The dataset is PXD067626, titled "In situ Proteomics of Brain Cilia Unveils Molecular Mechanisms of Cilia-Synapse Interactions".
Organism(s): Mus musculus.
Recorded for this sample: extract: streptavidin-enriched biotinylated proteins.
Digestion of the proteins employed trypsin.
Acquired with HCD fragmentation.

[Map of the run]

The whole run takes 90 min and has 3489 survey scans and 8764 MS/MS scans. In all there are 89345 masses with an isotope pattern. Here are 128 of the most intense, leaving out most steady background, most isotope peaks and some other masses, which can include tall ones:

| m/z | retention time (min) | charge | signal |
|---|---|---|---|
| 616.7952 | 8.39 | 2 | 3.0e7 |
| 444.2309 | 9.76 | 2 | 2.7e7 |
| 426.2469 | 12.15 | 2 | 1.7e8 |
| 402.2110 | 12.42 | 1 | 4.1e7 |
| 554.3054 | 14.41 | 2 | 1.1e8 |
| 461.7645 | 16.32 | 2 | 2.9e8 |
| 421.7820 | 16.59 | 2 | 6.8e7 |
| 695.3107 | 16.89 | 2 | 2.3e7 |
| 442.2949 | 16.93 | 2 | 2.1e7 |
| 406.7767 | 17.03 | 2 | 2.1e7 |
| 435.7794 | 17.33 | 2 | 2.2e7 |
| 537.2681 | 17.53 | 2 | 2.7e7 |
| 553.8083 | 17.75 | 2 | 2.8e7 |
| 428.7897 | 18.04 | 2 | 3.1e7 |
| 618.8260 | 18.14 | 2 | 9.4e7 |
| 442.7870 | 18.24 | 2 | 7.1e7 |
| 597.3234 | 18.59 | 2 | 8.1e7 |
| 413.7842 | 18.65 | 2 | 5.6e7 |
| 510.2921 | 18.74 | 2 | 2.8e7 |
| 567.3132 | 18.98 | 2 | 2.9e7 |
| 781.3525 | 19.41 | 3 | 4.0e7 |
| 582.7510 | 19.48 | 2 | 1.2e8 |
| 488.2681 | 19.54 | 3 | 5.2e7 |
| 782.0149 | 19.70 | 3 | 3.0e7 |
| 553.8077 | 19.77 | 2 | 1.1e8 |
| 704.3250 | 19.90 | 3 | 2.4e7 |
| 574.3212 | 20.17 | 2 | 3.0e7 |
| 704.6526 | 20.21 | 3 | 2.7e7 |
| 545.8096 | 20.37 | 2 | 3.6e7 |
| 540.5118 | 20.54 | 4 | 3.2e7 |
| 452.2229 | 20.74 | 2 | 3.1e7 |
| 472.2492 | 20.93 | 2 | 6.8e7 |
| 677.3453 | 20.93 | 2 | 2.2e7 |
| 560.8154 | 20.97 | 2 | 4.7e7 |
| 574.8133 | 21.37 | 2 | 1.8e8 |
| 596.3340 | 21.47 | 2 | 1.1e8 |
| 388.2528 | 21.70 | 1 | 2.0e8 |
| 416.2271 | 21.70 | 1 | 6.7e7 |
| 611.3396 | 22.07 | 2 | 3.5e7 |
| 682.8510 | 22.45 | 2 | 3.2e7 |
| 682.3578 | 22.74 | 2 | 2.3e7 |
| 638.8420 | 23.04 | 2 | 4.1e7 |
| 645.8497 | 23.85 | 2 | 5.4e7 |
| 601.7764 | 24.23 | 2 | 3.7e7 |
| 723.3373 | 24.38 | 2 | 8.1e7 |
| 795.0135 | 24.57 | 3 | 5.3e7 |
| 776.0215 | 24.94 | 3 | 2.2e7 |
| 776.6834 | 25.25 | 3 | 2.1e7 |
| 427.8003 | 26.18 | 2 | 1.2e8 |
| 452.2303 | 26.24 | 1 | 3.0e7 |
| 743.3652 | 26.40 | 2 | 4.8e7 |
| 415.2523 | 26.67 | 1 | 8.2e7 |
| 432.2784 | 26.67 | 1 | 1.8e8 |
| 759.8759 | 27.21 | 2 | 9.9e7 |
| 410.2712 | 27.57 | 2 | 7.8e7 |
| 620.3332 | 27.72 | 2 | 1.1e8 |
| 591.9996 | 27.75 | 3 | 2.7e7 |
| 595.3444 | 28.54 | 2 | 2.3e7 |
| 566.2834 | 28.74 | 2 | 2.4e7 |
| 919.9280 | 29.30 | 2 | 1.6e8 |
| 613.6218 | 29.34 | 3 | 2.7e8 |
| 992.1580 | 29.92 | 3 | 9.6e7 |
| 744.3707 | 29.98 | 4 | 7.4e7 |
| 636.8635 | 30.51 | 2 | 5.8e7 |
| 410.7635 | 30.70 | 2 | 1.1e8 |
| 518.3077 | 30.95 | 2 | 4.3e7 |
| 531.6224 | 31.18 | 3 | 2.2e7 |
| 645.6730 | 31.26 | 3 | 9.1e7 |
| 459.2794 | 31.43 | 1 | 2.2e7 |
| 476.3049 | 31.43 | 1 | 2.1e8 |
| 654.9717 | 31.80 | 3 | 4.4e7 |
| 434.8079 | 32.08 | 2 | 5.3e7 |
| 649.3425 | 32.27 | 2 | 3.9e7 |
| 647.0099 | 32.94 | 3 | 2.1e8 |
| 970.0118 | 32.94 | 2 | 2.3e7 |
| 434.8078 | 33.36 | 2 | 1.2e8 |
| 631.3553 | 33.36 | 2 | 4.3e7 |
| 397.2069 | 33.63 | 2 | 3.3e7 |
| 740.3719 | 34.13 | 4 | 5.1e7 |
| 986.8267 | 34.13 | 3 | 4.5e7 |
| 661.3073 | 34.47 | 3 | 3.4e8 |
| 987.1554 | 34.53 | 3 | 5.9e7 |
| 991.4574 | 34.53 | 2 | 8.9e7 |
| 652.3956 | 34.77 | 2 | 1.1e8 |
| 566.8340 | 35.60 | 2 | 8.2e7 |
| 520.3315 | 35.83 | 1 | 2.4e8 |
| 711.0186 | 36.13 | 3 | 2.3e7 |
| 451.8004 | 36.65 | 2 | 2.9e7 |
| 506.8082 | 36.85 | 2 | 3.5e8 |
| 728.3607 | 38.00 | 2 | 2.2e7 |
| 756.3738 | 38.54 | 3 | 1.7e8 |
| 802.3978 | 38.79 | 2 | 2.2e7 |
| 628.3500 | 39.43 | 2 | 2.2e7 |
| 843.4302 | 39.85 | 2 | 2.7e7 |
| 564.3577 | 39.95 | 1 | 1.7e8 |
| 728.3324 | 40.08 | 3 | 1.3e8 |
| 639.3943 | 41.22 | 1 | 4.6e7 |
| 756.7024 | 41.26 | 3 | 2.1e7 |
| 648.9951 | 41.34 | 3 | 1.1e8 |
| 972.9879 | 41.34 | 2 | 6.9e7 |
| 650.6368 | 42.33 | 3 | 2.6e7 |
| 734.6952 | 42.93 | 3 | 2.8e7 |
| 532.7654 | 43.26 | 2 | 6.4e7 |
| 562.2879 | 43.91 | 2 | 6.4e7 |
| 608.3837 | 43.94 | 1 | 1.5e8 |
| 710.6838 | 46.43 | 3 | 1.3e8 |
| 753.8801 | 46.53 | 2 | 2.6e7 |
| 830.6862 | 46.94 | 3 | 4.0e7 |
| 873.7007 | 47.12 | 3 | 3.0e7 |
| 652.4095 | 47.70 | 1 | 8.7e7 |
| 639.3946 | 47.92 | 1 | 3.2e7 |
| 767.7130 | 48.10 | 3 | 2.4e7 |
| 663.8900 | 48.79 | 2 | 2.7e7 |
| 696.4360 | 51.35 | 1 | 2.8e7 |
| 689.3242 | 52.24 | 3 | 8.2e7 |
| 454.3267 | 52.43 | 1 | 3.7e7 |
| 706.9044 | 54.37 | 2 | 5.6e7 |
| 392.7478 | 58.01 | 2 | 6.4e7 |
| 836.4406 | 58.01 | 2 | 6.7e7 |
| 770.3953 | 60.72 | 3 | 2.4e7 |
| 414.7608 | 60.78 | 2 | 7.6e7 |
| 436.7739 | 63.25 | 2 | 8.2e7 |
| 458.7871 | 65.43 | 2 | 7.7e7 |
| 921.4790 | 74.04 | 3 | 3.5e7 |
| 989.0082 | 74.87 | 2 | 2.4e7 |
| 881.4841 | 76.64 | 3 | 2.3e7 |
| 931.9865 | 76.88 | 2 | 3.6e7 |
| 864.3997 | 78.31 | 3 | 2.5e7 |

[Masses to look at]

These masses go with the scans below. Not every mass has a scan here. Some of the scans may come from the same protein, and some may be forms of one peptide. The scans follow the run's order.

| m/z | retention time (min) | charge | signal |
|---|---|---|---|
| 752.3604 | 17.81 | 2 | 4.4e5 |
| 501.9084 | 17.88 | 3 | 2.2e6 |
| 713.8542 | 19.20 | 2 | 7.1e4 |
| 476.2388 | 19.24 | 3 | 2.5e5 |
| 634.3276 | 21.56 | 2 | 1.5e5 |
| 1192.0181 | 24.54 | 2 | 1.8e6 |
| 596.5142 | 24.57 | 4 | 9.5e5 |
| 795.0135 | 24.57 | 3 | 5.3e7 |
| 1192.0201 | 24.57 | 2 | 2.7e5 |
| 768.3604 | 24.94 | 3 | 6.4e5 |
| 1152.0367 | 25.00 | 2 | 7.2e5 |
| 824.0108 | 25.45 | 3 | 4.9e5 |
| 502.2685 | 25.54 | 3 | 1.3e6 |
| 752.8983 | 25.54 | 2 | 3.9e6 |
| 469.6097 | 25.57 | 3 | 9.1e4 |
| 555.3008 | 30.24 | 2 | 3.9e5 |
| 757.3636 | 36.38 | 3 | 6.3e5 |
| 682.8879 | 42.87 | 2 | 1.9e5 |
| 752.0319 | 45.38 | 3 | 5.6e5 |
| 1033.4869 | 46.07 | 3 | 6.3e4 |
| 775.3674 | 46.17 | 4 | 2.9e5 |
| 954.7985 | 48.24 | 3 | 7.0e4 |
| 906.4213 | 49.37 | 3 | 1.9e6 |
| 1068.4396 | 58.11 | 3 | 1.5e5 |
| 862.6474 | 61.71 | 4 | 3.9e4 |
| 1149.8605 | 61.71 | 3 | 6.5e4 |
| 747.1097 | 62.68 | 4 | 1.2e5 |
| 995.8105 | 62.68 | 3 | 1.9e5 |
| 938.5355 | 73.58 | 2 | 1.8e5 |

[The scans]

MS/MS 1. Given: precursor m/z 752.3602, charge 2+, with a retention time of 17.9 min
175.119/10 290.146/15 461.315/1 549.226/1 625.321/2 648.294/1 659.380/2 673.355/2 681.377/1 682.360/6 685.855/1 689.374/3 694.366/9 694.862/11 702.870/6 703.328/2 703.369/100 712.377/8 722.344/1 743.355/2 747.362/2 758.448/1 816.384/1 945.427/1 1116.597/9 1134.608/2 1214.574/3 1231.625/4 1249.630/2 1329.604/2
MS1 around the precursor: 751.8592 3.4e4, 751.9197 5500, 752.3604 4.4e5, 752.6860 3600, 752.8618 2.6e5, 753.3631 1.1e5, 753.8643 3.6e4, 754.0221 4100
Peptide candidates:
1. [TMTpro]-RES[Phospho]VVSGDDR - 99%
Fragment assignments: y1 (175.12), y2 (290.15), y5 (549.23), y6 (648.29), y7 (747.36), b1 (461.32), b8 (1214.57), b9 (1329.60), y8-H3PO4 (816.38), y9-H3PO4 (945.43), b3-H3PO4 (659.38), b4-H3PO4 (758.45), b8-H3PO4 (1116.60), b9-H3PO4 (1231.63), p-H3PO4++ (703.37), p-H2O++ (743.36)

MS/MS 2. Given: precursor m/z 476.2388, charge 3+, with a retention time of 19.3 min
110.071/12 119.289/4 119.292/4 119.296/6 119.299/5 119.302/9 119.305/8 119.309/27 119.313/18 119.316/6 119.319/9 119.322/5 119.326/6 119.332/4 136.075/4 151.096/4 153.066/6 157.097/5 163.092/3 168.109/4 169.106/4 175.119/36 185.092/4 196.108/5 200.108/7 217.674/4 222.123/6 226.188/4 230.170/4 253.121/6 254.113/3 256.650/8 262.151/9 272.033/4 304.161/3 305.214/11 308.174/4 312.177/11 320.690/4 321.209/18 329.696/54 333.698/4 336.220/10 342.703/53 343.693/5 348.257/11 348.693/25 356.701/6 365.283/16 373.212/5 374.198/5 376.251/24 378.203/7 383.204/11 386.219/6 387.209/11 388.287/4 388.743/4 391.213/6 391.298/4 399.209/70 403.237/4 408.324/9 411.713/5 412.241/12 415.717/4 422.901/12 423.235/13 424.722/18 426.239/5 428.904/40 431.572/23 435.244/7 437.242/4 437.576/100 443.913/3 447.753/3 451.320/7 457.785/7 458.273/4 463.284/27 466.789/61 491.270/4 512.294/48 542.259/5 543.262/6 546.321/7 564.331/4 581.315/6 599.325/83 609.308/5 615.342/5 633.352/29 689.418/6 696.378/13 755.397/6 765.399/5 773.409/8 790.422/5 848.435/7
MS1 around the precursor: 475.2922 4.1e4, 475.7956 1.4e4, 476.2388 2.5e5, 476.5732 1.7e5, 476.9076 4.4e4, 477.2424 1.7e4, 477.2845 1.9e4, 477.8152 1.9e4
Peptide candidates:
1. [TMTpro]-ASTS[Phospho]PSLSHR - 99%
Fragment assignments: y1 (175.12), y2 (312.18), y3 (399.21), y3++ (200.11), y4 (512.29), y4++ (256.65), y5 (599.33), y6 (696.38), y6++ (348.69), b1 (376.25), b2 (463.28), b3 (564.33), y5-H2O (581.32), y7-H3PO4 (765.40), y7-H3PO4++ (383.20), b3-H2O (546.32), b4-H3PO4 (633.35), a1 (348.26), Imm-H (110.07), whole tag (305.21)

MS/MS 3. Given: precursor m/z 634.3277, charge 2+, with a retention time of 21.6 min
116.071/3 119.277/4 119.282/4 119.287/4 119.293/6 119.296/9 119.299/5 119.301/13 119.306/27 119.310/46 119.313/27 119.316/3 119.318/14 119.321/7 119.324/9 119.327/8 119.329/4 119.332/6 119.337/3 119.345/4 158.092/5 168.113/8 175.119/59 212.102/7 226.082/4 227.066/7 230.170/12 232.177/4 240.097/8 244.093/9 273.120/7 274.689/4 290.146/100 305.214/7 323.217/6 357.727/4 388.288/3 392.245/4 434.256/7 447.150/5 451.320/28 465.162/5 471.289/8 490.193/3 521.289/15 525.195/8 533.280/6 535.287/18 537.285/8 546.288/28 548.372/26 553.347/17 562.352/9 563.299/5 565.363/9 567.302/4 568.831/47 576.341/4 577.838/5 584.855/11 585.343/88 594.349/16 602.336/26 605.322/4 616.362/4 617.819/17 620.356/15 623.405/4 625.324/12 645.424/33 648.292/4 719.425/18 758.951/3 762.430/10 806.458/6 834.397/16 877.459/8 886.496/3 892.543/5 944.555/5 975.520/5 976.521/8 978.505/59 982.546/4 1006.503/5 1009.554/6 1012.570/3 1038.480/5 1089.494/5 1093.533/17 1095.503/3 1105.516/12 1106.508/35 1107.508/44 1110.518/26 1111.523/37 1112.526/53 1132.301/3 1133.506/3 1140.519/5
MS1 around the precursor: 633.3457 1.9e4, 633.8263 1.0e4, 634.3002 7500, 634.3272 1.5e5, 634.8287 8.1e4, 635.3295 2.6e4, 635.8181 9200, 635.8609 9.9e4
Relative to scan 1, this peptide measures about 236.06 Da lighter. Recurring here: scan 1's y1, y2 and y6. Shifted by that mass: scan 1's b8 to 978.51 (b7 here), b9 to 1093.53 (b8 here).
Peptide candidates:
1. [TMTpro]-ESVVSGDDR - 99%
Fragment assignments: y1 (175.12), y2 (290.15), y6 (648.29), y8 (834.40), b1 (434.26), b2 (521.29), b3 (620.36), b4 (719.43), b5 (806.46), b7 (978.51), b8 (1093.53), y1-NH3 (158.09), y2-NH3 (273.12), p-H2O++ (625.32), whole tag (305.21)

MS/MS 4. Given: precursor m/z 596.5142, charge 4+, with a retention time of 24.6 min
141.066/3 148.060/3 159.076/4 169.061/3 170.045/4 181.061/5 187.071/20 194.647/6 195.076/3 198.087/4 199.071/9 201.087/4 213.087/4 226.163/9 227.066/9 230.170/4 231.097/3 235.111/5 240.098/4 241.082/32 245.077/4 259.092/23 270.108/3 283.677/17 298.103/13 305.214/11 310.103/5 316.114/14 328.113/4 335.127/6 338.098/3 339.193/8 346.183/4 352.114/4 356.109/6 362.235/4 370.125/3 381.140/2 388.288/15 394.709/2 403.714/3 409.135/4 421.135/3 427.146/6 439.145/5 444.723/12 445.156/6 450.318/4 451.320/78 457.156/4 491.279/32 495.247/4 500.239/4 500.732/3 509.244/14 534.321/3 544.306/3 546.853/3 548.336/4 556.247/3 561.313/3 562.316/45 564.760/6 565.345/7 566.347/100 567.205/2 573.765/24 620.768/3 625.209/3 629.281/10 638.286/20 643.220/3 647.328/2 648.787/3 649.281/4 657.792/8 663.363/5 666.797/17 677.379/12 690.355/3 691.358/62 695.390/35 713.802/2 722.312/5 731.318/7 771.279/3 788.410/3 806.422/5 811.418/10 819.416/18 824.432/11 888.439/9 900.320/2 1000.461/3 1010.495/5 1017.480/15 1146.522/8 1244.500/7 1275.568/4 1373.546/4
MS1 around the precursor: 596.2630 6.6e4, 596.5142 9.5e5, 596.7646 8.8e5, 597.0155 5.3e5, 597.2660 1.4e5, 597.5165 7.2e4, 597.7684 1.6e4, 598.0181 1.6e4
Peptide candidates:
1. [TMTpro]-GEAEQS[Phospho]EEEGEEEDK[TMTpro] - 99%
Fragment assignments: y1 (451.32), y1++ (226.16), y2 (566.35), y2++ (283.68), y3 (695.39), y4 (824.43), y6 (1010.50), b1 (362.24), b2 (491.28), b3 (562.32), b4 (691.36), b5 (819.42), b8 (1244.50), b9 (1373.55), y2-H2O (548.34), y3-H2O (677.38), y3-H2O++ (339.19), y4-H2O (806.42), y4-H2O++ (403.71), b3-H2O (544.31), b6-H3PO4 (888.44), b7-H3PO4 (1017.48), b8-H3PO4 (1146.52), b9-H3PO4 (1275.57), a3 (534.32), a4 (663.36), internal EG-CO (159.08), internal EG-H2O (169.06), internal EG (187.07), internal EA (201.09), internal ED-H2O (227.07), internal EE-CO (231.10), internal EE-H2O (241.08), internal ED (245.08), internal EE (259.09), internal EEG-H2O (298.10), internal EEG (316.11), internal EEEG (445.16), whole tag (305.21)

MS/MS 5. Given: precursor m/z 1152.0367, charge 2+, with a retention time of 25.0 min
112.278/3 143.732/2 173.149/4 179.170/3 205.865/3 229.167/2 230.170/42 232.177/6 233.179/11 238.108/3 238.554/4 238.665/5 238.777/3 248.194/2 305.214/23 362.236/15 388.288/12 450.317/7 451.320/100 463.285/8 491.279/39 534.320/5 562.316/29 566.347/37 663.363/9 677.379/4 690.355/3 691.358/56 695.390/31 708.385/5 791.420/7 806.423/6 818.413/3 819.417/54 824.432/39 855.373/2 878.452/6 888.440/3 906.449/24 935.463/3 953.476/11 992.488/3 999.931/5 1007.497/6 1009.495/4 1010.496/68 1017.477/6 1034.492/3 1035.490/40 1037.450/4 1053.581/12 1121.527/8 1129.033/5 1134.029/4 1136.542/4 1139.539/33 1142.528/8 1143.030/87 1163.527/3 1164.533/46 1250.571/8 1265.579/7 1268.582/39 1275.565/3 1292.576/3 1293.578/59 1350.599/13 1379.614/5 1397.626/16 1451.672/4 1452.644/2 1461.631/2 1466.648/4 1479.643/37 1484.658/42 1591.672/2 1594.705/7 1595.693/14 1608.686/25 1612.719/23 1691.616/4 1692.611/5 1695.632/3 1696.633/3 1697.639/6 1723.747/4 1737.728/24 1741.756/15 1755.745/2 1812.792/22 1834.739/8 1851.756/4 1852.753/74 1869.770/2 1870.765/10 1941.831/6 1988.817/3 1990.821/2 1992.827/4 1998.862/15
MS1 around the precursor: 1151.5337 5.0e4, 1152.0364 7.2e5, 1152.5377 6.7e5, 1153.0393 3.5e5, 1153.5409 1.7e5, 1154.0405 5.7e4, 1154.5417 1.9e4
Against scan 4, this peptide measures about 79.97 Da lighter. The peaks in common include scan 4's b3, b4, b5, y1, y2, y3, y4 and y6. Shifted by that mass: that scan's b8 to 1164.53, b9 to 1293.58.
Peptide candidates:
1. [TMTpro]-GEAEQSEEEGEEEDK[TMTpro] - 99%
Fragment assignments: y1 (451.32), y2 (566.35), y3 (695.39), y4 (824.43), y5 (953.48), y6 (1010.50), y7 (1139.54), y8 (1268.58), y9 (1397.63), y10 (1484.66), y11 (1612.72), y12 (1741.76), y13 (1812.79), y14 (1941.83), b1 (362.24), b2 (491.28), b3 (562.32), b4 (691.36), b5 (819.42), b6 (906.45), b7 (1035.49), b8 (1164.53), b9 (1293.58), b10 (1350.60), b11 (1479.64), b12 (1608.69), b13 (1737.73), b14 (1852.75), y3-H2O (677.38), y4-H2O (806.42), y5-H2O (935.46), y6-H2O (992.49), y7-H2O (1121.53), y8-H2O (1250.57), y9-H2O (1379.61), y10-H2O (1466.65), y11-H2O (1594.71), y11-NH3 (1595.69), y12-H2O (1723.75), b6-H2O (888.44), b7-H2O (1017.48), b9-H2O (1275.57), b11-H2O (1461.63), b14-H2O (1834.74), a2 (463.29), a3 (534.32), a4 (663.36), a5 (791.42), a6 (878.45), a7 (1007.50), a8 (1136.54), a9 (1265.58), p-H2O++ (1143.03), whole tag (305.21)

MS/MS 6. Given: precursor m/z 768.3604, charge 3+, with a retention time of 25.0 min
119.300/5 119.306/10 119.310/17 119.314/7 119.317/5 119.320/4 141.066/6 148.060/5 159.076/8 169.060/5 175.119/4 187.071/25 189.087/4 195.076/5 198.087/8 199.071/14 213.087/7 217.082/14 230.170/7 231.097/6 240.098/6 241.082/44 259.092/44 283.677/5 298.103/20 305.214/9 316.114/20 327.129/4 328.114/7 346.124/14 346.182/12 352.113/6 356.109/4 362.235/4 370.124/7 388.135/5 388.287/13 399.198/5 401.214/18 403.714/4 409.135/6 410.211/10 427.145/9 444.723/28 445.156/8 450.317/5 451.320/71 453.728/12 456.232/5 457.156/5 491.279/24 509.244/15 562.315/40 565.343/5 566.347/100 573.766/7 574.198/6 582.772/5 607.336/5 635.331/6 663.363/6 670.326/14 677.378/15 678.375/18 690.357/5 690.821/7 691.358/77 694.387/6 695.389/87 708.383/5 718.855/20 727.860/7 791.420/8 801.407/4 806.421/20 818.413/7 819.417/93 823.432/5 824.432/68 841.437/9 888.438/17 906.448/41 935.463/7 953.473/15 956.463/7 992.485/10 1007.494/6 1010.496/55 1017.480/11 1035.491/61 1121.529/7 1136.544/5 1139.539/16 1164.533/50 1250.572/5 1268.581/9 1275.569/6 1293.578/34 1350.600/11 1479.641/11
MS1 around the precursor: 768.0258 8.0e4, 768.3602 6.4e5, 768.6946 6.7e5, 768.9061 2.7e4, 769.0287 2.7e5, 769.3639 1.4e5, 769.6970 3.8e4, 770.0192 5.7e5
The same neutral mass as scan 5, in a different charge state and at about the same time. Shared peaks include scan 5's y1, y2, y3, y4, y5, y6, y7 and y8.
Peptide candidates:
1. [TMTpro]-GEAEQSEEEGEEEDK[TMTpro] - 99%
Fragment assignments: y1 (451.32), y2 (566.35), y2++ (283.68), y3 (695.39), y4 (824.43), y5 (953.47), y6 (1010.50), y7 (1139.54), y8 (1268.58), b1 (362.24), b2 (491.28), b3 (562.32), b4 (691.36), b5 (819.42), b6 (906.45), b7 (1035.49), b8 (1164.53), b9 (1293.58), b10 (1350.60), b11 (1479.64), y3-H2O (677.38), y4-H2O (806.42), y4-H2O++ (403.71), y5-H2O (935.46), y6-H2O (992.49), y7-H2O (1121.53), y8-H2O (1250.57), b5-H2O (801.41), b6-H2O (888.44), b7-H2O (1017.48), b9-H2O (1275.57), a4 (663.36), a5 (791.42), a7 (1007.49), a8 (1136.54), internal EG-CO (159.08), internal EG-H2O (169.06), internal EG (187.07), internal SE-CO (189.09), internal SE-H2O (199.07), internal SE (217.08), internal EE-CO (231.10), internal EE-H2O (241.08), internal EE (259.09), internal EEG-H2O (298.10), internal EEG (316.11), internal SEE-H2O (328.11), internal SEE (346.12), internal EEE-H2O (370.12), internal EEE (388.14), internal EEEG (445.16), whole tag (305.21)

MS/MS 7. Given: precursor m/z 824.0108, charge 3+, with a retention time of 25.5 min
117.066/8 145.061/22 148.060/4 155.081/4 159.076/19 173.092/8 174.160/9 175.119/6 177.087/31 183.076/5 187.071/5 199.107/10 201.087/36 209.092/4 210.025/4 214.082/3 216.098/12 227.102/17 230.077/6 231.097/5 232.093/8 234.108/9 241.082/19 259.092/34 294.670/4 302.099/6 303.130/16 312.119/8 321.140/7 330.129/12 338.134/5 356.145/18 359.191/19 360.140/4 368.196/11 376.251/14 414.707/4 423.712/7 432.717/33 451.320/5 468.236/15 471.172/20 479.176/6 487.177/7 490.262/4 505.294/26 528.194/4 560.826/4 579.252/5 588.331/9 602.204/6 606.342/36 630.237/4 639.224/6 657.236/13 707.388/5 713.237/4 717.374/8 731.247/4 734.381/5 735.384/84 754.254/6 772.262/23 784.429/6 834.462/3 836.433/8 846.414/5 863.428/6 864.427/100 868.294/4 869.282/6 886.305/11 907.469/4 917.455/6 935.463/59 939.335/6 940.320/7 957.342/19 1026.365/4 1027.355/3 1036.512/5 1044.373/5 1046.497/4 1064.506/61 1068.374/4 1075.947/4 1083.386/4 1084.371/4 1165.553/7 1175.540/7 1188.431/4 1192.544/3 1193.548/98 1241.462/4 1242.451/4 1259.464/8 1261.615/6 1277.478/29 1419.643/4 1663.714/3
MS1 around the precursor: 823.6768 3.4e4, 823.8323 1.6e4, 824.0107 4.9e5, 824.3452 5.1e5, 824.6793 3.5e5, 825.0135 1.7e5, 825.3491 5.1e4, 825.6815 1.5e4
Peptide candidates:
1. [TMTpro]-AETEEAEEPEEDGEDNASGSA - 99%
Fragment assignments: y2 (177.09), y3 (234.11), y4 (321.14), y13 (1277.48), b1 (376.25), b2 (505.29), b3 (606.34), b4 (735.38), b5 (864.43), b6 (935.46), b7 (1064.51), b8 (1193.55), b10 (1419.64), b12 (1663.71), y2-H2O (159.08), y3-H2O (216.10), y4-H2O (303.13), y13-H2O (1259.46), b3-H2O (588.33), b4-H2O (717.37), b5-H2O (846.41), b6-H2O (917.46), b7-H2O (1046.50), b8-H2O (1175.54), a4 (707.39), a5 (836.43), a6 (907.47), a7 (1036.51), a8 (1165.55), internal SG-CO (117.07), internal SG (145.06), internal EA-CO (173.09), internal EA-H2O (183.08), internal GE (187.07), internal EP-CO (199.11), internal EA (201.09), internal EP-H2O (209.09), internal SGS-H2O (214.08), internal EP (227.10), internal DN (230.08), internal ET (231.10), internal SGS (232.09), internal EE-H2O (241.08), internal EE (259.09), internal EDG (302.10), internal EEA-H2O (312.12), internal EEA (330.13), internal EEP-H2O (338.13), internal EEP (356.15), internal ETE (360.14), internal PEED (471.17), internal PEEDG (528.19), internal PEEDGE (657.24)

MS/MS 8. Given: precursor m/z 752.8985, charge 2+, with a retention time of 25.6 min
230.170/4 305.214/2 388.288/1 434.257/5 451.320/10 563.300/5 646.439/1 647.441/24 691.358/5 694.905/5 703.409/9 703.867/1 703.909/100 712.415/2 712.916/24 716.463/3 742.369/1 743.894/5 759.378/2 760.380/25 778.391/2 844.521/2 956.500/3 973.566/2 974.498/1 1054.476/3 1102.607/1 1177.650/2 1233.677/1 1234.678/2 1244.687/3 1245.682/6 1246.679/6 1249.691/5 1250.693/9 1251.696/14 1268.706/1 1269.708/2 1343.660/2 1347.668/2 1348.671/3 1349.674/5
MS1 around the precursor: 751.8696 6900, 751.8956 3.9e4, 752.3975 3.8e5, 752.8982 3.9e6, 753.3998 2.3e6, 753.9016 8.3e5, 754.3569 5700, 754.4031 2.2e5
Peptide candidates:
1. [TMTpro]-EEQS[Phospho]PVK[TMTpro] - 98%
Fragment assignments: y1 (451.32), y3 (647.44), b1 (434.26), b2 (563.30), b3 (691.36), b6 (1054.48), y4-H3PO4 (716.46), y5-H3PO4 (844.52), y6-H3PO4 (973.57), b4-H3PO4 (760.38), b6-H3PO4 (956.50), p-H3PO4++ (703.91), p-H2O++ (743.89), whole tag (305.21)

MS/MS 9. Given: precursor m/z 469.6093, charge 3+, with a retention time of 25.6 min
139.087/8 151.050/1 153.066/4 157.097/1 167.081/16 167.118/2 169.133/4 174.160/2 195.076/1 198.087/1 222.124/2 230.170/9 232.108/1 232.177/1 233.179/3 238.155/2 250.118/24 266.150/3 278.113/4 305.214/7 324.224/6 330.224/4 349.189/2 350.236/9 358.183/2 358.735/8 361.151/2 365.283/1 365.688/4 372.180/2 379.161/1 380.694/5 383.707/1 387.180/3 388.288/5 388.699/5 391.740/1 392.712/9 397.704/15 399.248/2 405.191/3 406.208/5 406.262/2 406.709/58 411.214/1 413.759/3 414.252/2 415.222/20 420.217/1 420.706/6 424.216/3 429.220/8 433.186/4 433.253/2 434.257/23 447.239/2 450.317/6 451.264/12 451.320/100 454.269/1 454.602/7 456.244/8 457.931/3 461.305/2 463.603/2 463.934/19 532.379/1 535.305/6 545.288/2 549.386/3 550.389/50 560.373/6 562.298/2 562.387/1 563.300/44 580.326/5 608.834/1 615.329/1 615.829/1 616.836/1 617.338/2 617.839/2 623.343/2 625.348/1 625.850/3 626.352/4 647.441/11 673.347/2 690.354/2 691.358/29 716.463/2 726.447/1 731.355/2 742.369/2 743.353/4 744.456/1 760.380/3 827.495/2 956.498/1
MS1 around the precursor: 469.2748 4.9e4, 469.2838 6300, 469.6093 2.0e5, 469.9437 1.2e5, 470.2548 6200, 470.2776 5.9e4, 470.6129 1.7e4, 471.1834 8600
Compared with scan 8, this peptide measures about 97.98 Da lighter. Recurring here: scan 8's b1, b2, b3, y1 and y3. Moved by the same mass: scan 8's b6 to 956.50.
Peptide candidates:
1. [TMTpro]-EEQS[Dehydrated]PVK[TMTpro] - 90%
Fragment assignments: y1 (451.32), y2 (550.39), y3 (647.44), y3++ (324.22), y4 (716.46), y4++ (358.74), b1 (434.26), b2 (563.30), b3 (691.36), b4 (760.38), b6 (956.50), y2-H2O (532.38), y5-NH3 (827.50), y5-H2O++ (413.76), y5-NH3++ (414.25), b2-H2O (545.29), b3-H2O (673.35), b4-H2O (742.37), b4-NH3 (743.35), a1 (406.26), a2 (535.31), p-H2O+++ (463.60), p-NH3+++ (463.93), internal S[Dehydrated]P-CO (139.09), internal S[Dehydrated]P (167.08), internal QS[Dehydrated] (198.09), internal S[Dehydrated]PV (266.15), whole tag (305.21)

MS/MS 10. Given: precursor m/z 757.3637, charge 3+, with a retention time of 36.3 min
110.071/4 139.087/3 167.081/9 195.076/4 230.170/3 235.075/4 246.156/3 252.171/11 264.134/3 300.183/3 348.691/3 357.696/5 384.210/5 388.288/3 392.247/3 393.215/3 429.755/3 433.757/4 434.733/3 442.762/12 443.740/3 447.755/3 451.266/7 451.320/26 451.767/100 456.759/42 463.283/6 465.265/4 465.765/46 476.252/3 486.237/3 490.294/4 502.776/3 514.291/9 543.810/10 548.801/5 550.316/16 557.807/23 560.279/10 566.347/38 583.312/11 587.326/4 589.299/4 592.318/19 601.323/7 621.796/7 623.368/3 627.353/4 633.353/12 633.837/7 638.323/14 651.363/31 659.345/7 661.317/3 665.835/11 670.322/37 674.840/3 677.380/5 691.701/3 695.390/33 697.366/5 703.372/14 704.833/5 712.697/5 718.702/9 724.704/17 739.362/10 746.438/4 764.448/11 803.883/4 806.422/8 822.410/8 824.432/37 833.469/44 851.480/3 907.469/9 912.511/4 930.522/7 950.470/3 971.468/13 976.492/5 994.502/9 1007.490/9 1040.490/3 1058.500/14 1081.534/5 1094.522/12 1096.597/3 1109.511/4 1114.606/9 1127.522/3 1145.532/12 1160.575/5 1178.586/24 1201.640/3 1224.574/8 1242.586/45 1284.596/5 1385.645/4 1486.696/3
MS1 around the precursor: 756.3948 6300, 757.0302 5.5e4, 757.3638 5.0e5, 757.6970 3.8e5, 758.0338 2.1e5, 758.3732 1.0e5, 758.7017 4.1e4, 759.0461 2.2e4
Peptide candidates:
1. [TMTpro]-SASTIS[Phospho]PPSSM[Oxidation]EEDK[TMTpro] - 99%
Fragment assignments: y1 (451.32), y2 (566.35), y3 (695.39), y4 (824.43), y5 (971.47), y5++ (486.24), y6 (1058.50), y7 (1145.53), y8 (1242.59), y8++ (621.80), y9++ (670.32), b1 (392.25), b2 (463.28), b3 (550.32), b4 (651.36), b5 (764.45), y3-H2O (677.38), y4-H2O (806.42), y5-CH4SO (907.47), y6-CH4SO (994.50), y6-H2O (1040.49), y7-CH4SO (1081.53), y7-H2O (1127.52), y8-CH4SO (1178.59), y8-H2O (1224.57), y9-CH4SO++ (638.32), y9-H2O++ (661.32), y10-H3PO4++ (704.83), b4-H2O (633.35), b5-H2O (746.44), b6-H3PO4 (833.47), b7-H3PO4 (930.52), b9-H3PO4 (1114.61), b10-H3PO4 (1201.64), a4 (623.37), p-H3PO4+++ (724.70), internal SM[Oxidation] (235.08)

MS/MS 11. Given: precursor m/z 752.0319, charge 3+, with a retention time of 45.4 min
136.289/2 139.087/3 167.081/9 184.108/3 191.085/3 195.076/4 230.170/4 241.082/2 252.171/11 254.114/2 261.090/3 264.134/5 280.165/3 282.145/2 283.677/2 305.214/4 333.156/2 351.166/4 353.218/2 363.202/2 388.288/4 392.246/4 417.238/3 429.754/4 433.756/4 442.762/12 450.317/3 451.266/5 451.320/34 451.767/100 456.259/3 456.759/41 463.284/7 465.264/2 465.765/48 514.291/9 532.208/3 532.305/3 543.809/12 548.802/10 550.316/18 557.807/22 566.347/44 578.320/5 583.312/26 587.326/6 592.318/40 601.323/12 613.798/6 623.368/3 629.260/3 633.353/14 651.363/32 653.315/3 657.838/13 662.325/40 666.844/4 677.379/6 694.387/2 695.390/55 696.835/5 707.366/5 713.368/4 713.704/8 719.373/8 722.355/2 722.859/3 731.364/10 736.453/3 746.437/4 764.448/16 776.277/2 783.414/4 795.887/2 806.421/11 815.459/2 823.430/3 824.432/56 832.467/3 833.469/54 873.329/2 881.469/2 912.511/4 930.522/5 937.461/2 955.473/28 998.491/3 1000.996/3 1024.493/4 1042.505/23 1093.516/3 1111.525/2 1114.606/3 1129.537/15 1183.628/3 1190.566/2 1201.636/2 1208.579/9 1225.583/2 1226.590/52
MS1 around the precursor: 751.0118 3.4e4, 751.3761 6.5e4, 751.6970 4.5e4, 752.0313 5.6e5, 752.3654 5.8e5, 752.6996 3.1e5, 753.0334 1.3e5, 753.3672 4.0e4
Relative to scan 10, this peptide measures about 16.00 Da lighter. Recurring here: that scan's b2, b3, b4, b5, y1, y2, y3 and y4. Shifted by that mass, divided by the ion's charge: that scan's y5 to 955.47, y6 to 1042.51, y7 to 1129.54, y8 to 1226.59, y8++ to 613.80.
Peptide candidates:
1. [TMTpro]-SASTIS[Phospho]PPSSMEEDK[TMTpro] - 99%
Fragment assignments: y1 (451.32), y2 (566.35), y2++ (283.68), y3 (695.39), y4 (824.43), y5 (955.47), y6 (1042.51), y7 (1129.54), y8 (1226.59), y8++ (613.80), y9++ (662.33), b1 (392.25), b2 (463.28), b3 (550.32), b4 (651.36), b5 (764.45), y3-H2O (677.38), y4-H2O (806.42), y5-H2O (937.46), y6-H2O (1024.49), y7-H2O (1111.53), y8-H2O (1208.58), y9-H2O++ (653.32), y10-H3PO4++ (696.84), b3-H2O (532.31), b4-H2O (633.35), b5-H2O (746.44), b6-H3PO4 (833.47), b7-H3PO4 (930.52), b9-H3PO4 (1114.61), b10-H3PO4 (1201.64), a4 (623.37), a5 (736.45), p-H3PO4+++ (719.37), internal ME (261.09), internal PPS-H2O (264.13), internal PPS (282.15), internal PSSME (532.21), internal PPSSME (629.26), whole tag (305.21)

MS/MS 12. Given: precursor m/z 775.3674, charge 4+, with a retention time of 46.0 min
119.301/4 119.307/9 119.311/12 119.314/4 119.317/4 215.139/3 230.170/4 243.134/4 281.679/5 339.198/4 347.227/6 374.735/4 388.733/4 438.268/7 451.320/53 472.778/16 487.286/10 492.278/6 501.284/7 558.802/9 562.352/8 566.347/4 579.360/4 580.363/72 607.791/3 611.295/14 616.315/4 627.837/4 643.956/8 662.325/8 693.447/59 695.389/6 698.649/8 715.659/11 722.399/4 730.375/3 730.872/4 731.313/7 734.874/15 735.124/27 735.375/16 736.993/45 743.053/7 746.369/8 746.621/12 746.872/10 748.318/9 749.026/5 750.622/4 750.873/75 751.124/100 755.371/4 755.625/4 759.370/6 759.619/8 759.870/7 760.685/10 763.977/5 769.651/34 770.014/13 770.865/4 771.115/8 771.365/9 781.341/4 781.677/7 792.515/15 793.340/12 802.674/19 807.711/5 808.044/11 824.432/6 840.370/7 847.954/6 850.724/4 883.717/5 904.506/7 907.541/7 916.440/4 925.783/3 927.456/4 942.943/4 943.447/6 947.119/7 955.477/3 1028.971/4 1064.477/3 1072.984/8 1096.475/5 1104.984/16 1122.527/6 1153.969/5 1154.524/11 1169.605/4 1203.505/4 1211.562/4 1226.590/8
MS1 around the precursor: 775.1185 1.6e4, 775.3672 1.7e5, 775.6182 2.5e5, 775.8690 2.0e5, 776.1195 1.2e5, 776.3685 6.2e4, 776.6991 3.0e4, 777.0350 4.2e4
Peptide candidates:
1. [TMTpro]-RESVVS[Phospho]GDDRAEEDM[Oxidation]DDVLEK[TMTpro] - 99%
Fragment assignments: y1 (451.32), y2 (580.36), y3 (693.45), y3++ (347.23), y4 (792.52), y5 (907.54), y7 (1169.61), y13++ (942.94), y15++ (1028.97), b3++ (339.20), b4++ (388.73), b5++ (438.27), b8++ (607.79), b14+++ (643.96), b16+++ (731.31), b17++ (1153.97), b17+++ (769.65), b18++ (1203.51), b18+++ (802.67), b19+++ (840.37), y2-H2O (562.35), y2-H2O++ (281.68), b6-H3PO4++ (472.78), b7-H3PO4++ (501.28), b8-H3PO4++ (558.80), b9-H3PO4++ (616.32), b14-H3PO4++ (916.44), b17-H3PO4++ (1104.98), b18-H3PO4++ (1154.52), p-H3PO4++++ (750.87), p-CH4SO++++ (759.37), p-H2O++++ (770.87), p-NH3++++ (771.12), internal LE-CO (215.14), internal LE (243.13), p-H3PO4++++ iso1 (751.12), p-CH4SO++++ iso1 (759.62), p-CH4SO++++ iso2 (759.87), p-NH3++++ iso1 (771.37), y13++ iso1 (943.45)

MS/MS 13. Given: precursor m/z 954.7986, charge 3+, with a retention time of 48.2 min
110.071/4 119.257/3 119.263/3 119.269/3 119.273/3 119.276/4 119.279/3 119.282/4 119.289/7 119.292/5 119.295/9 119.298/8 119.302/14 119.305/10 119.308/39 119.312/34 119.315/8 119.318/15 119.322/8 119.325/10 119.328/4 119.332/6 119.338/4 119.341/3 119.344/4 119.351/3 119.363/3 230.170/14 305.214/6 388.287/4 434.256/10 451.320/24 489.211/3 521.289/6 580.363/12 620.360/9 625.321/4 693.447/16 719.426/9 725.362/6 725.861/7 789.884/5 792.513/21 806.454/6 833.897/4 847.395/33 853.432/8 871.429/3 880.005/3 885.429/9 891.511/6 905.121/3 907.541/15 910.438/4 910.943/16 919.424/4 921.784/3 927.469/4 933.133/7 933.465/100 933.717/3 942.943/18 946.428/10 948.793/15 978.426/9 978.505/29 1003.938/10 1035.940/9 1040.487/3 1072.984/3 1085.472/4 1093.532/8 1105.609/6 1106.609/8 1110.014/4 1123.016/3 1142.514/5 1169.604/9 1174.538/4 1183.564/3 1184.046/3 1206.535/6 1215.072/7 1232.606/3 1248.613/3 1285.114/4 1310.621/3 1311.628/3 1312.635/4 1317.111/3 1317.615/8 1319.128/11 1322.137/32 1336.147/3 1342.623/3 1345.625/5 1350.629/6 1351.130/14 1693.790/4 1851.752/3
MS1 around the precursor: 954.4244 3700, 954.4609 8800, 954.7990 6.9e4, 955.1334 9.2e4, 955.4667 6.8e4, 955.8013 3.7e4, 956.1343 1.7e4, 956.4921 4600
Relative to scan 12, the neutral mass is about 236.07 Da lighter. Shared peaks include scan 12's y1, y2, y3, y4, y5, y7 and y13++. Shifted by that mass, divided by the ion's charge: that scan's b17++ to 1035.94 (b16++ here), b18++ to 1085.47 (b17++ here).
Peptide candidates:
1. [TMTpro]-ESVVSGDDRAEEDM[Oxidation]DDVLEK[TMTpro] - 99%
Fragment assignments: y1 (451.32), y2 (580.36), y3 (693.45), y4 (792.51), y5 (907.54), y7 (1169.60), y12++ (885.43), y13++ (942.94), y19++ (1215.07), b1 (434.26), b2 (521.29), b3 (620.36), b4 (719.43), b5 (806.45), b7 (978.51), b8 (1093.53), b9++ (625.32), b11++ (725.36), b12++ (789.88), b13 (1693.79), b13++ (847.40), b15++ (978.43), b16++ (1035.94), b17++ (1085.47), b19++ (1206.54), y7-CH4SO (1105.61), y12-CH4SO++ (853.43), y13-CH4SO++ (910.94), b9-NH3 (1232.61), p-CH4SO+++ (933.47), p-H2O+++ (948.79), whole tag (305.21), b11++ iso1 (725.86), y7-CH4SO iso1 (1106.61)

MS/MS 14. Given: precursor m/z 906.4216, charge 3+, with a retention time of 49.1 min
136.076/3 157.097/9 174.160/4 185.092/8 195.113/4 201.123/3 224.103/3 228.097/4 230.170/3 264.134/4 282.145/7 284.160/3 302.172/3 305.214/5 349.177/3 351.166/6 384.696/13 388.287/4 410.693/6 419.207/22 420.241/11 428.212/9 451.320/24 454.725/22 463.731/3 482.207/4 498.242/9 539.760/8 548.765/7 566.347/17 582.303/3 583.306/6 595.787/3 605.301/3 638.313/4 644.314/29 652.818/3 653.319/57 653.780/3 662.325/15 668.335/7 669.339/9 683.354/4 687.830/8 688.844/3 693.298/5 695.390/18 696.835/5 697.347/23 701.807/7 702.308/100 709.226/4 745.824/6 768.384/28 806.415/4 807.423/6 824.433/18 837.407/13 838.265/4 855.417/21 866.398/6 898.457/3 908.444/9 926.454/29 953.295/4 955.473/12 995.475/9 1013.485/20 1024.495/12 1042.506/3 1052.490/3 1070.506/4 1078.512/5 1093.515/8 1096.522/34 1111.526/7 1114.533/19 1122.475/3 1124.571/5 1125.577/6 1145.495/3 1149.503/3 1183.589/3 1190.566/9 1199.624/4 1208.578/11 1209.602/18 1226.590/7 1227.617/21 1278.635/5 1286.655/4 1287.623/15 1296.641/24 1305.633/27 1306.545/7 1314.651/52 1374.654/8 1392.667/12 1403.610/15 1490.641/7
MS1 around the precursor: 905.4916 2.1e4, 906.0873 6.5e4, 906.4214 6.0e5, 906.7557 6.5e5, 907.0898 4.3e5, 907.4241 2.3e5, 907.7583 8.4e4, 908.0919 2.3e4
Against scan 11, the neutral mass is about 463.17 Da heavier. The peaks in common include scan 11's y1, y2, y3, y4 and y5. Moved by the same mass: scan 11's b1 to 855.42 (b5 here), b2 to 926.45 (b6 here), b3 to 1013.49 (b7 here), b4 to 1114.53 (b8 here), b5 to 1227.62 (b9 here).
Peptide candidates:
1. [TMTpro]-DYNASASTISPPSS[Phospho]MEEDK[TMTpro] - 65%
2. [TMTpro]-DYNASASTISPPS[Phospho]SMEEDK[TMTpro] - 30%
Too few site-determining ions to place the modification firmly.
Fragment assignments (first sequence): y1 (451.32), y2 (566.35), y3 (695.39), y4 (824.43), y5 (955.47), y6 (1122.48), y8 (1306.55), y8++ (653.78), y9 (1403.61), y9++ (702.31), y10 (1490.64), y10++ (745.82), y18++ (1149.50), b1 (420.24), b2 (583.31), b3 (697.35), b4 (768.38), b5 (855.42), b6 (926.45), b7 (1013.49), b8 (1114.53), b9 (1227.62), b10 (1314.65), y4-H2O (806.42), y6-H3PO4 (1024.50), y7-H3PO4 (1111.53), y8-H3PO4 (1208.58), y9-H3PO4 (1305.63), y9-H3PO4++ (653.32), y9-H2O++ (693.30), y10-H3PO4 (1392.67), y10-H3PO4++ (696.84), b5-H2O (837.41), b6-H2O (908.44), b7-H2O (995.48), b8-H2O (1096.52), b9-H2O (1209.60), b10-H2O (1296.64), a6 (898.46), a9 (1199.62), a10 (1286.66), internal SP-CO (157.10), internal SP (185.09), internal PP (195.11), internal IS (201.12), internal SPP-H2O (264.13), internal SPP (282.15), internal STI-H2O (284.16), internal STI (302.17), internal PPSS[Phospho]ME (709.23), Imm-Y (136.08), whole tag (305.21)

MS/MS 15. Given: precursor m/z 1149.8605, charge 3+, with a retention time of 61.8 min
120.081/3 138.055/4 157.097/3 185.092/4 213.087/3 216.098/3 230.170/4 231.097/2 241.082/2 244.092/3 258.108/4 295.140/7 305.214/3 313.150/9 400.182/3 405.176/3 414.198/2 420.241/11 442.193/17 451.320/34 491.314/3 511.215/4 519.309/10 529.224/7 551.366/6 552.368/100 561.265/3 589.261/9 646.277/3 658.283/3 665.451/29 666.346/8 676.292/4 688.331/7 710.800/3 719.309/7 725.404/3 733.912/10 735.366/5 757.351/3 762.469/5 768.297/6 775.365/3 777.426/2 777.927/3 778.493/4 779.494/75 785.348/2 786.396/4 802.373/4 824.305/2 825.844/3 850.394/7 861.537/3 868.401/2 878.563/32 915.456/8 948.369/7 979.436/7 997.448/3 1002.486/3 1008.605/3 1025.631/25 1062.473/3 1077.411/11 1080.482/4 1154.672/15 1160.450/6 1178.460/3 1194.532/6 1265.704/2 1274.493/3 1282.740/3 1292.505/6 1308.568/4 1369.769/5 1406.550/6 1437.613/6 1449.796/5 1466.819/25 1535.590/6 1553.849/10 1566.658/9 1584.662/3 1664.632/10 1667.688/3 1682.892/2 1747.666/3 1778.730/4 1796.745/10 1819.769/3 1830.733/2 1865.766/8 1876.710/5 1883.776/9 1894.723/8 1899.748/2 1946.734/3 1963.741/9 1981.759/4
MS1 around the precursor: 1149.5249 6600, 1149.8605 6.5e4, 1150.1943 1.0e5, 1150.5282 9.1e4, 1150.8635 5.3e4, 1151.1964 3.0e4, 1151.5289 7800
Peptide candidates:
1. [TMTpro]-DVM[Oxidation]S[Phospho]DETNNEETESPSQEFVNITK[TMTpro] - 99%
Fragment assignments: y1 (451.32), y2 (552.37), y3 (665.45), y4 (779.49), y5 (878.56), y6 (1025.63), y7 (1154.67), y8 (1282.74), y9 (1369.77), y10 (1466.82), y10++ (733.91), y11 (1553.85), y11++ (777.43), y12 (1682.89), b1 (420.24), b2 (519.31), b3 (666.35), b5 (948.37), b6 (1077.41), b7 (1178.46), b8 (1292.51), b9 (1406.55), b10 (1535.59), b11 (1664.63), b13 (1894.72), b14 (1981.76), y4-NH3 (762.47), y5-NH3 (861.54), y6-NH3 (1008.61), y8-NH3 (1265.70), y10-NH3 (1449.80), y10-NH3++ (725.40), b4-H3PO4 (735.37), b5-H3PO4 (850.39), b6-H3PO4 (979.44), b7-H3PO4 (1080.48), b7-H2O (1160.45), b8-H3PO4 (1194.53), b8-H2O (1274.49), b9-H3PO4 (1308.57), b10-H3PO4 (1437.61), b11-H3PO4 (1566.66), b12-H3PO4 (1667.69), b12-H2O (1747.67), b13-H3PO4 (1796.75), b13-CH4SO (1830.73), b13-H2O (1876.71), b14-H3PO4 (1883.78), b14-H2O (1963.74), a2 (491.31), internal SP-CO (157.10), internal SP (185.09), internal ET-H2O (213.09), internal TN (216.10), internal ET (231.10), internal NE (244.09), internal QE (258.11), internal PSQ-H2O (295.14), internal PSQ (313.15), internal SPSQ (400.18), internal QEF (405.18), internal PSQE (442.19), internal PSQEF (589.26), internal PSQEFV (688.33), Imm-F (120.08), whole tag (305.21), y11++ iso1 (777.93)

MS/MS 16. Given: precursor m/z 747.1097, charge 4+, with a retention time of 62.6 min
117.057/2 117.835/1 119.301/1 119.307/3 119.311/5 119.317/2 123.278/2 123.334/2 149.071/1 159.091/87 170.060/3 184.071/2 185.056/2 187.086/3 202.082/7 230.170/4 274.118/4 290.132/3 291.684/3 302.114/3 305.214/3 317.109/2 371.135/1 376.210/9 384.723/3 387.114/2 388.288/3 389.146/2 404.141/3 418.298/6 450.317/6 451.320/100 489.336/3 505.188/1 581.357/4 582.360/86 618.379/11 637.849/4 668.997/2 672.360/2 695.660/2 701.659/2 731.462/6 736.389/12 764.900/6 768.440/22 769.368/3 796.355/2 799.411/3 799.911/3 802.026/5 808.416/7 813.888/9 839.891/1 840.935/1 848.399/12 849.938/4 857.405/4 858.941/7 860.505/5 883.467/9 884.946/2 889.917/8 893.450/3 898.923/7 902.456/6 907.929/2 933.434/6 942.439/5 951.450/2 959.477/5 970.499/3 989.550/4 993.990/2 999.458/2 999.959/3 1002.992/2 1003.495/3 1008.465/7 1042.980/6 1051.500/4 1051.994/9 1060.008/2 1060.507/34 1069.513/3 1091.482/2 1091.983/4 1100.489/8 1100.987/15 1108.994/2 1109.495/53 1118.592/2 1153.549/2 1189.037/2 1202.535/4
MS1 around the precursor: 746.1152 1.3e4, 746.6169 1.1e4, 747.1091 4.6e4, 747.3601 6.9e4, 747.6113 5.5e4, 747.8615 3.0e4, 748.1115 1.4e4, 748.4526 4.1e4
Peptide candidates:
1. [TMTpro]-IAELEEERS[Phospho]QGSTSNSDWMK[TMTpro] - 99%
Fragment assignments: y1 (451.32), y2 (582.36), y2++ (291.68), y3 (768.44), y3++ (384.72), y4 (883.47), y5 (970.50), b1 (418.30), b2 (489.34), b3 (618.38), b4 (731.46), b5 (860.51), b6 (989.55), b7 (1118.59), b8++ (637.85), b11++ (813.89), b12++ (857.41), b13++ (907.93), b14++ (951.45), b15++ (1008.47), b17++ (1109.50), b18++ (1202.54), y3-NH3++ (376.21), b9-H3PO4++ (672.36), b10-H3PO4++ (736.39), b11-H3PO4++ (764.90), b12-H3PO4++ (808.42), b12-H2O++ (848.40), b13-H3PO4++ (858.94), b13-H2O++ (898.92), b14-H3PO4++ (902.46), b14-H2O++ (942.44), b15-H3PO4++ (959.48), b15-H2O++ (999.46), b15-NH3++ (999.96), b16-H3PO4++ (1002.99), b16-H2O++ (1042.98), b17-H3PO4++ (1060.51), b17-H2O++ (1100.49), b17-NH3++ (1100.99), internal SN-H2O (184.07), internal SN (202.08), internal DW-CO (274.12), internal DW (302.11), internal NSD (317.11), internal SDW-H2O (371.14), internal SDW (389.15), internal SNSD (404.14), Imm-W (159.09), whole tag (305.21), b16-H3PO4++ iso1 (1003.50)

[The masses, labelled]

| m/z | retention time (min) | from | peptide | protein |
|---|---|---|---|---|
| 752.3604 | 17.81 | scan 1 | [TMTpro]-RES[Phospho]VVSGDDR | Map1b |
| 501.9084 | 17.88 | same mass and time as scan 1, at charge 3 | [TMTpro]-RES[Phospho]VVSGDDR | Map1b |
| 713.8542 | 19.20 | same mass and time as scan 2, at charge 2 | [TMTpro]-ASTS[Phospho]PSLSHR | Map1b |
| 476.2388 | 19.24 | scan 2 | [TMTpro]-ASTS[Phospho]PSLSHR | Map1b |
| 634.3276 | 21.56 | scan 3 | [TMTpro]-ESVVSGDDR | Map1b |
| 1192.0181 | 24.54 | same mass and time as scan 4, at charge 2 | [TMTpro]-GEAEQS[Phospho]EEEGEEEDK[TMTpro] | Map1b |
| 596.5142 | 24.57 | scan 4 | [TMTpro]-GEAEQS[Phospho]EEEGEEEDK[TMTpro] | Map1b |
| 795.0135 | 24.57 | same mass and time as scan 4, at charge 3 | [TMTpro]-GEAEQS[Phospho]EEEGEEEDK[TMTpro] | Map1b |
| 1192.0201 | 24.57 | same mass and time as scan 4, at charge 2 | [TMTpro]-GEAEQS[Phospho]EEEGEEEDK[TMTpro] | Map1b |
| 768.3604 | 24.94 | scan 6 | [TMTpro]-GEAEQSEEEGEEEDK[TMTpro] | Map1b |
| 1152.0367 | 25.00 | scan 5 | [TMTpro]-GEAEQSEEEGEEEDK[TMTpro] | Map1b |
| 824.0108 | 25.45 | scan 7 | [TMTpro]-AETEEAEEPEEDGEDNASGSA | Map1b |
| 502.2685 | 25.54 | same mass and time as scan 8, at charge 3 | [TMTpro]-EEQS[Phospho]PVK[TMTpro] | Map1b |
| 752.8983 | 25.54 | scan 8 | [TMTpro]-EEQS[Phospho]PVK[TMTpro] | Map1b |
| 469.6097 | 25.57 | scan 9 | [TMTpro]-EEQS[Dehydrated]PVK[TMTpro] | Map1b |
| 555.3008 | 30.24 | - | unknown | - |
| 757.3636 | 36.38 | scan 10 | [TMTpro]-SASTIS[Phospho]PPSSM[Oxidation]EEDK[TMTpro] | Map1b |
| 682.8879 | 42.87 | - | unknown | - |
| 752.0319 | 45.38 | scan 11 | [TMTpro]-SASTIS[Phospho]PPSSMEEDK[TMTpro] | Map1b |
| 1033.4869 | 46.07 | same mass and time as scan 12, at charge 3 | [TMTpro]-RESVVS[Phospho]GDDRAEEDM[Oxidation]DDVLEK[TMTpro] | Map1b |
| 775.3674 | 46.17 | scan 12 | [TMTpro]-RESVVS[Phospho]GDDRAEEDM[Oxidation]DDVLEK[TMTpro] | Map1b |
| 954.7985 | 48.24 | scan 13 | [TMTpro]-ESVVSGDDRAEEDM[Oxidation]DDVLEK[TMTpro] | Map1b |
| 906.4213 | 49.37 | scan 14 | [TMTpro]-DYNASASTISPPSS[Phospho]MEEDK[TMTpro] (site uncertain) | Map1b |
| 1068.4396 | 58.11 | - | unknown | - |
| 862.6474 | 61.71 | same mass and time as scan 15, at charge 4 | [TMTpro]-DVM[Oxidation]S[Phospho]DETNNEETESPSQEFVNITK[TMTpro] | Map1b |
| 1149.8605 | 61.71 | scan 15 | [TMTpro]-DVM[Oxidation]S[Phospho]DETNNEETESPSQEFVNITK[TMTpro] | Map1b |
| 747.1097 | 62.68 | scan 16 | [TMTpro]-IAELEEERS[Phospho]QGSTSNSDWMK[TMTpro] | Map1b |
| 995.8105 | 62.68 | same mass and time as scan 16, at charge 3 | [TMTpro]-IAELEEERS[Phospho]QGSTSNSDWMK[TMTpro] | Map1b |
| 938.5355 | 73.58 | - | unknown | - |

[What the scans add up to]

- Scans 1, 2, 3, 4, 5, 6, 7, 8, 9, 10, 11, 12, 13, 14, 15 and 16: 12 peptides of Microtubule-associated protein 1B (Map1b, P14873). These scans cover residues 22-31, 328-347, 611-617, 943-963, 987-1022, 1138-1161 and 1195-1213 of its 2464 residues.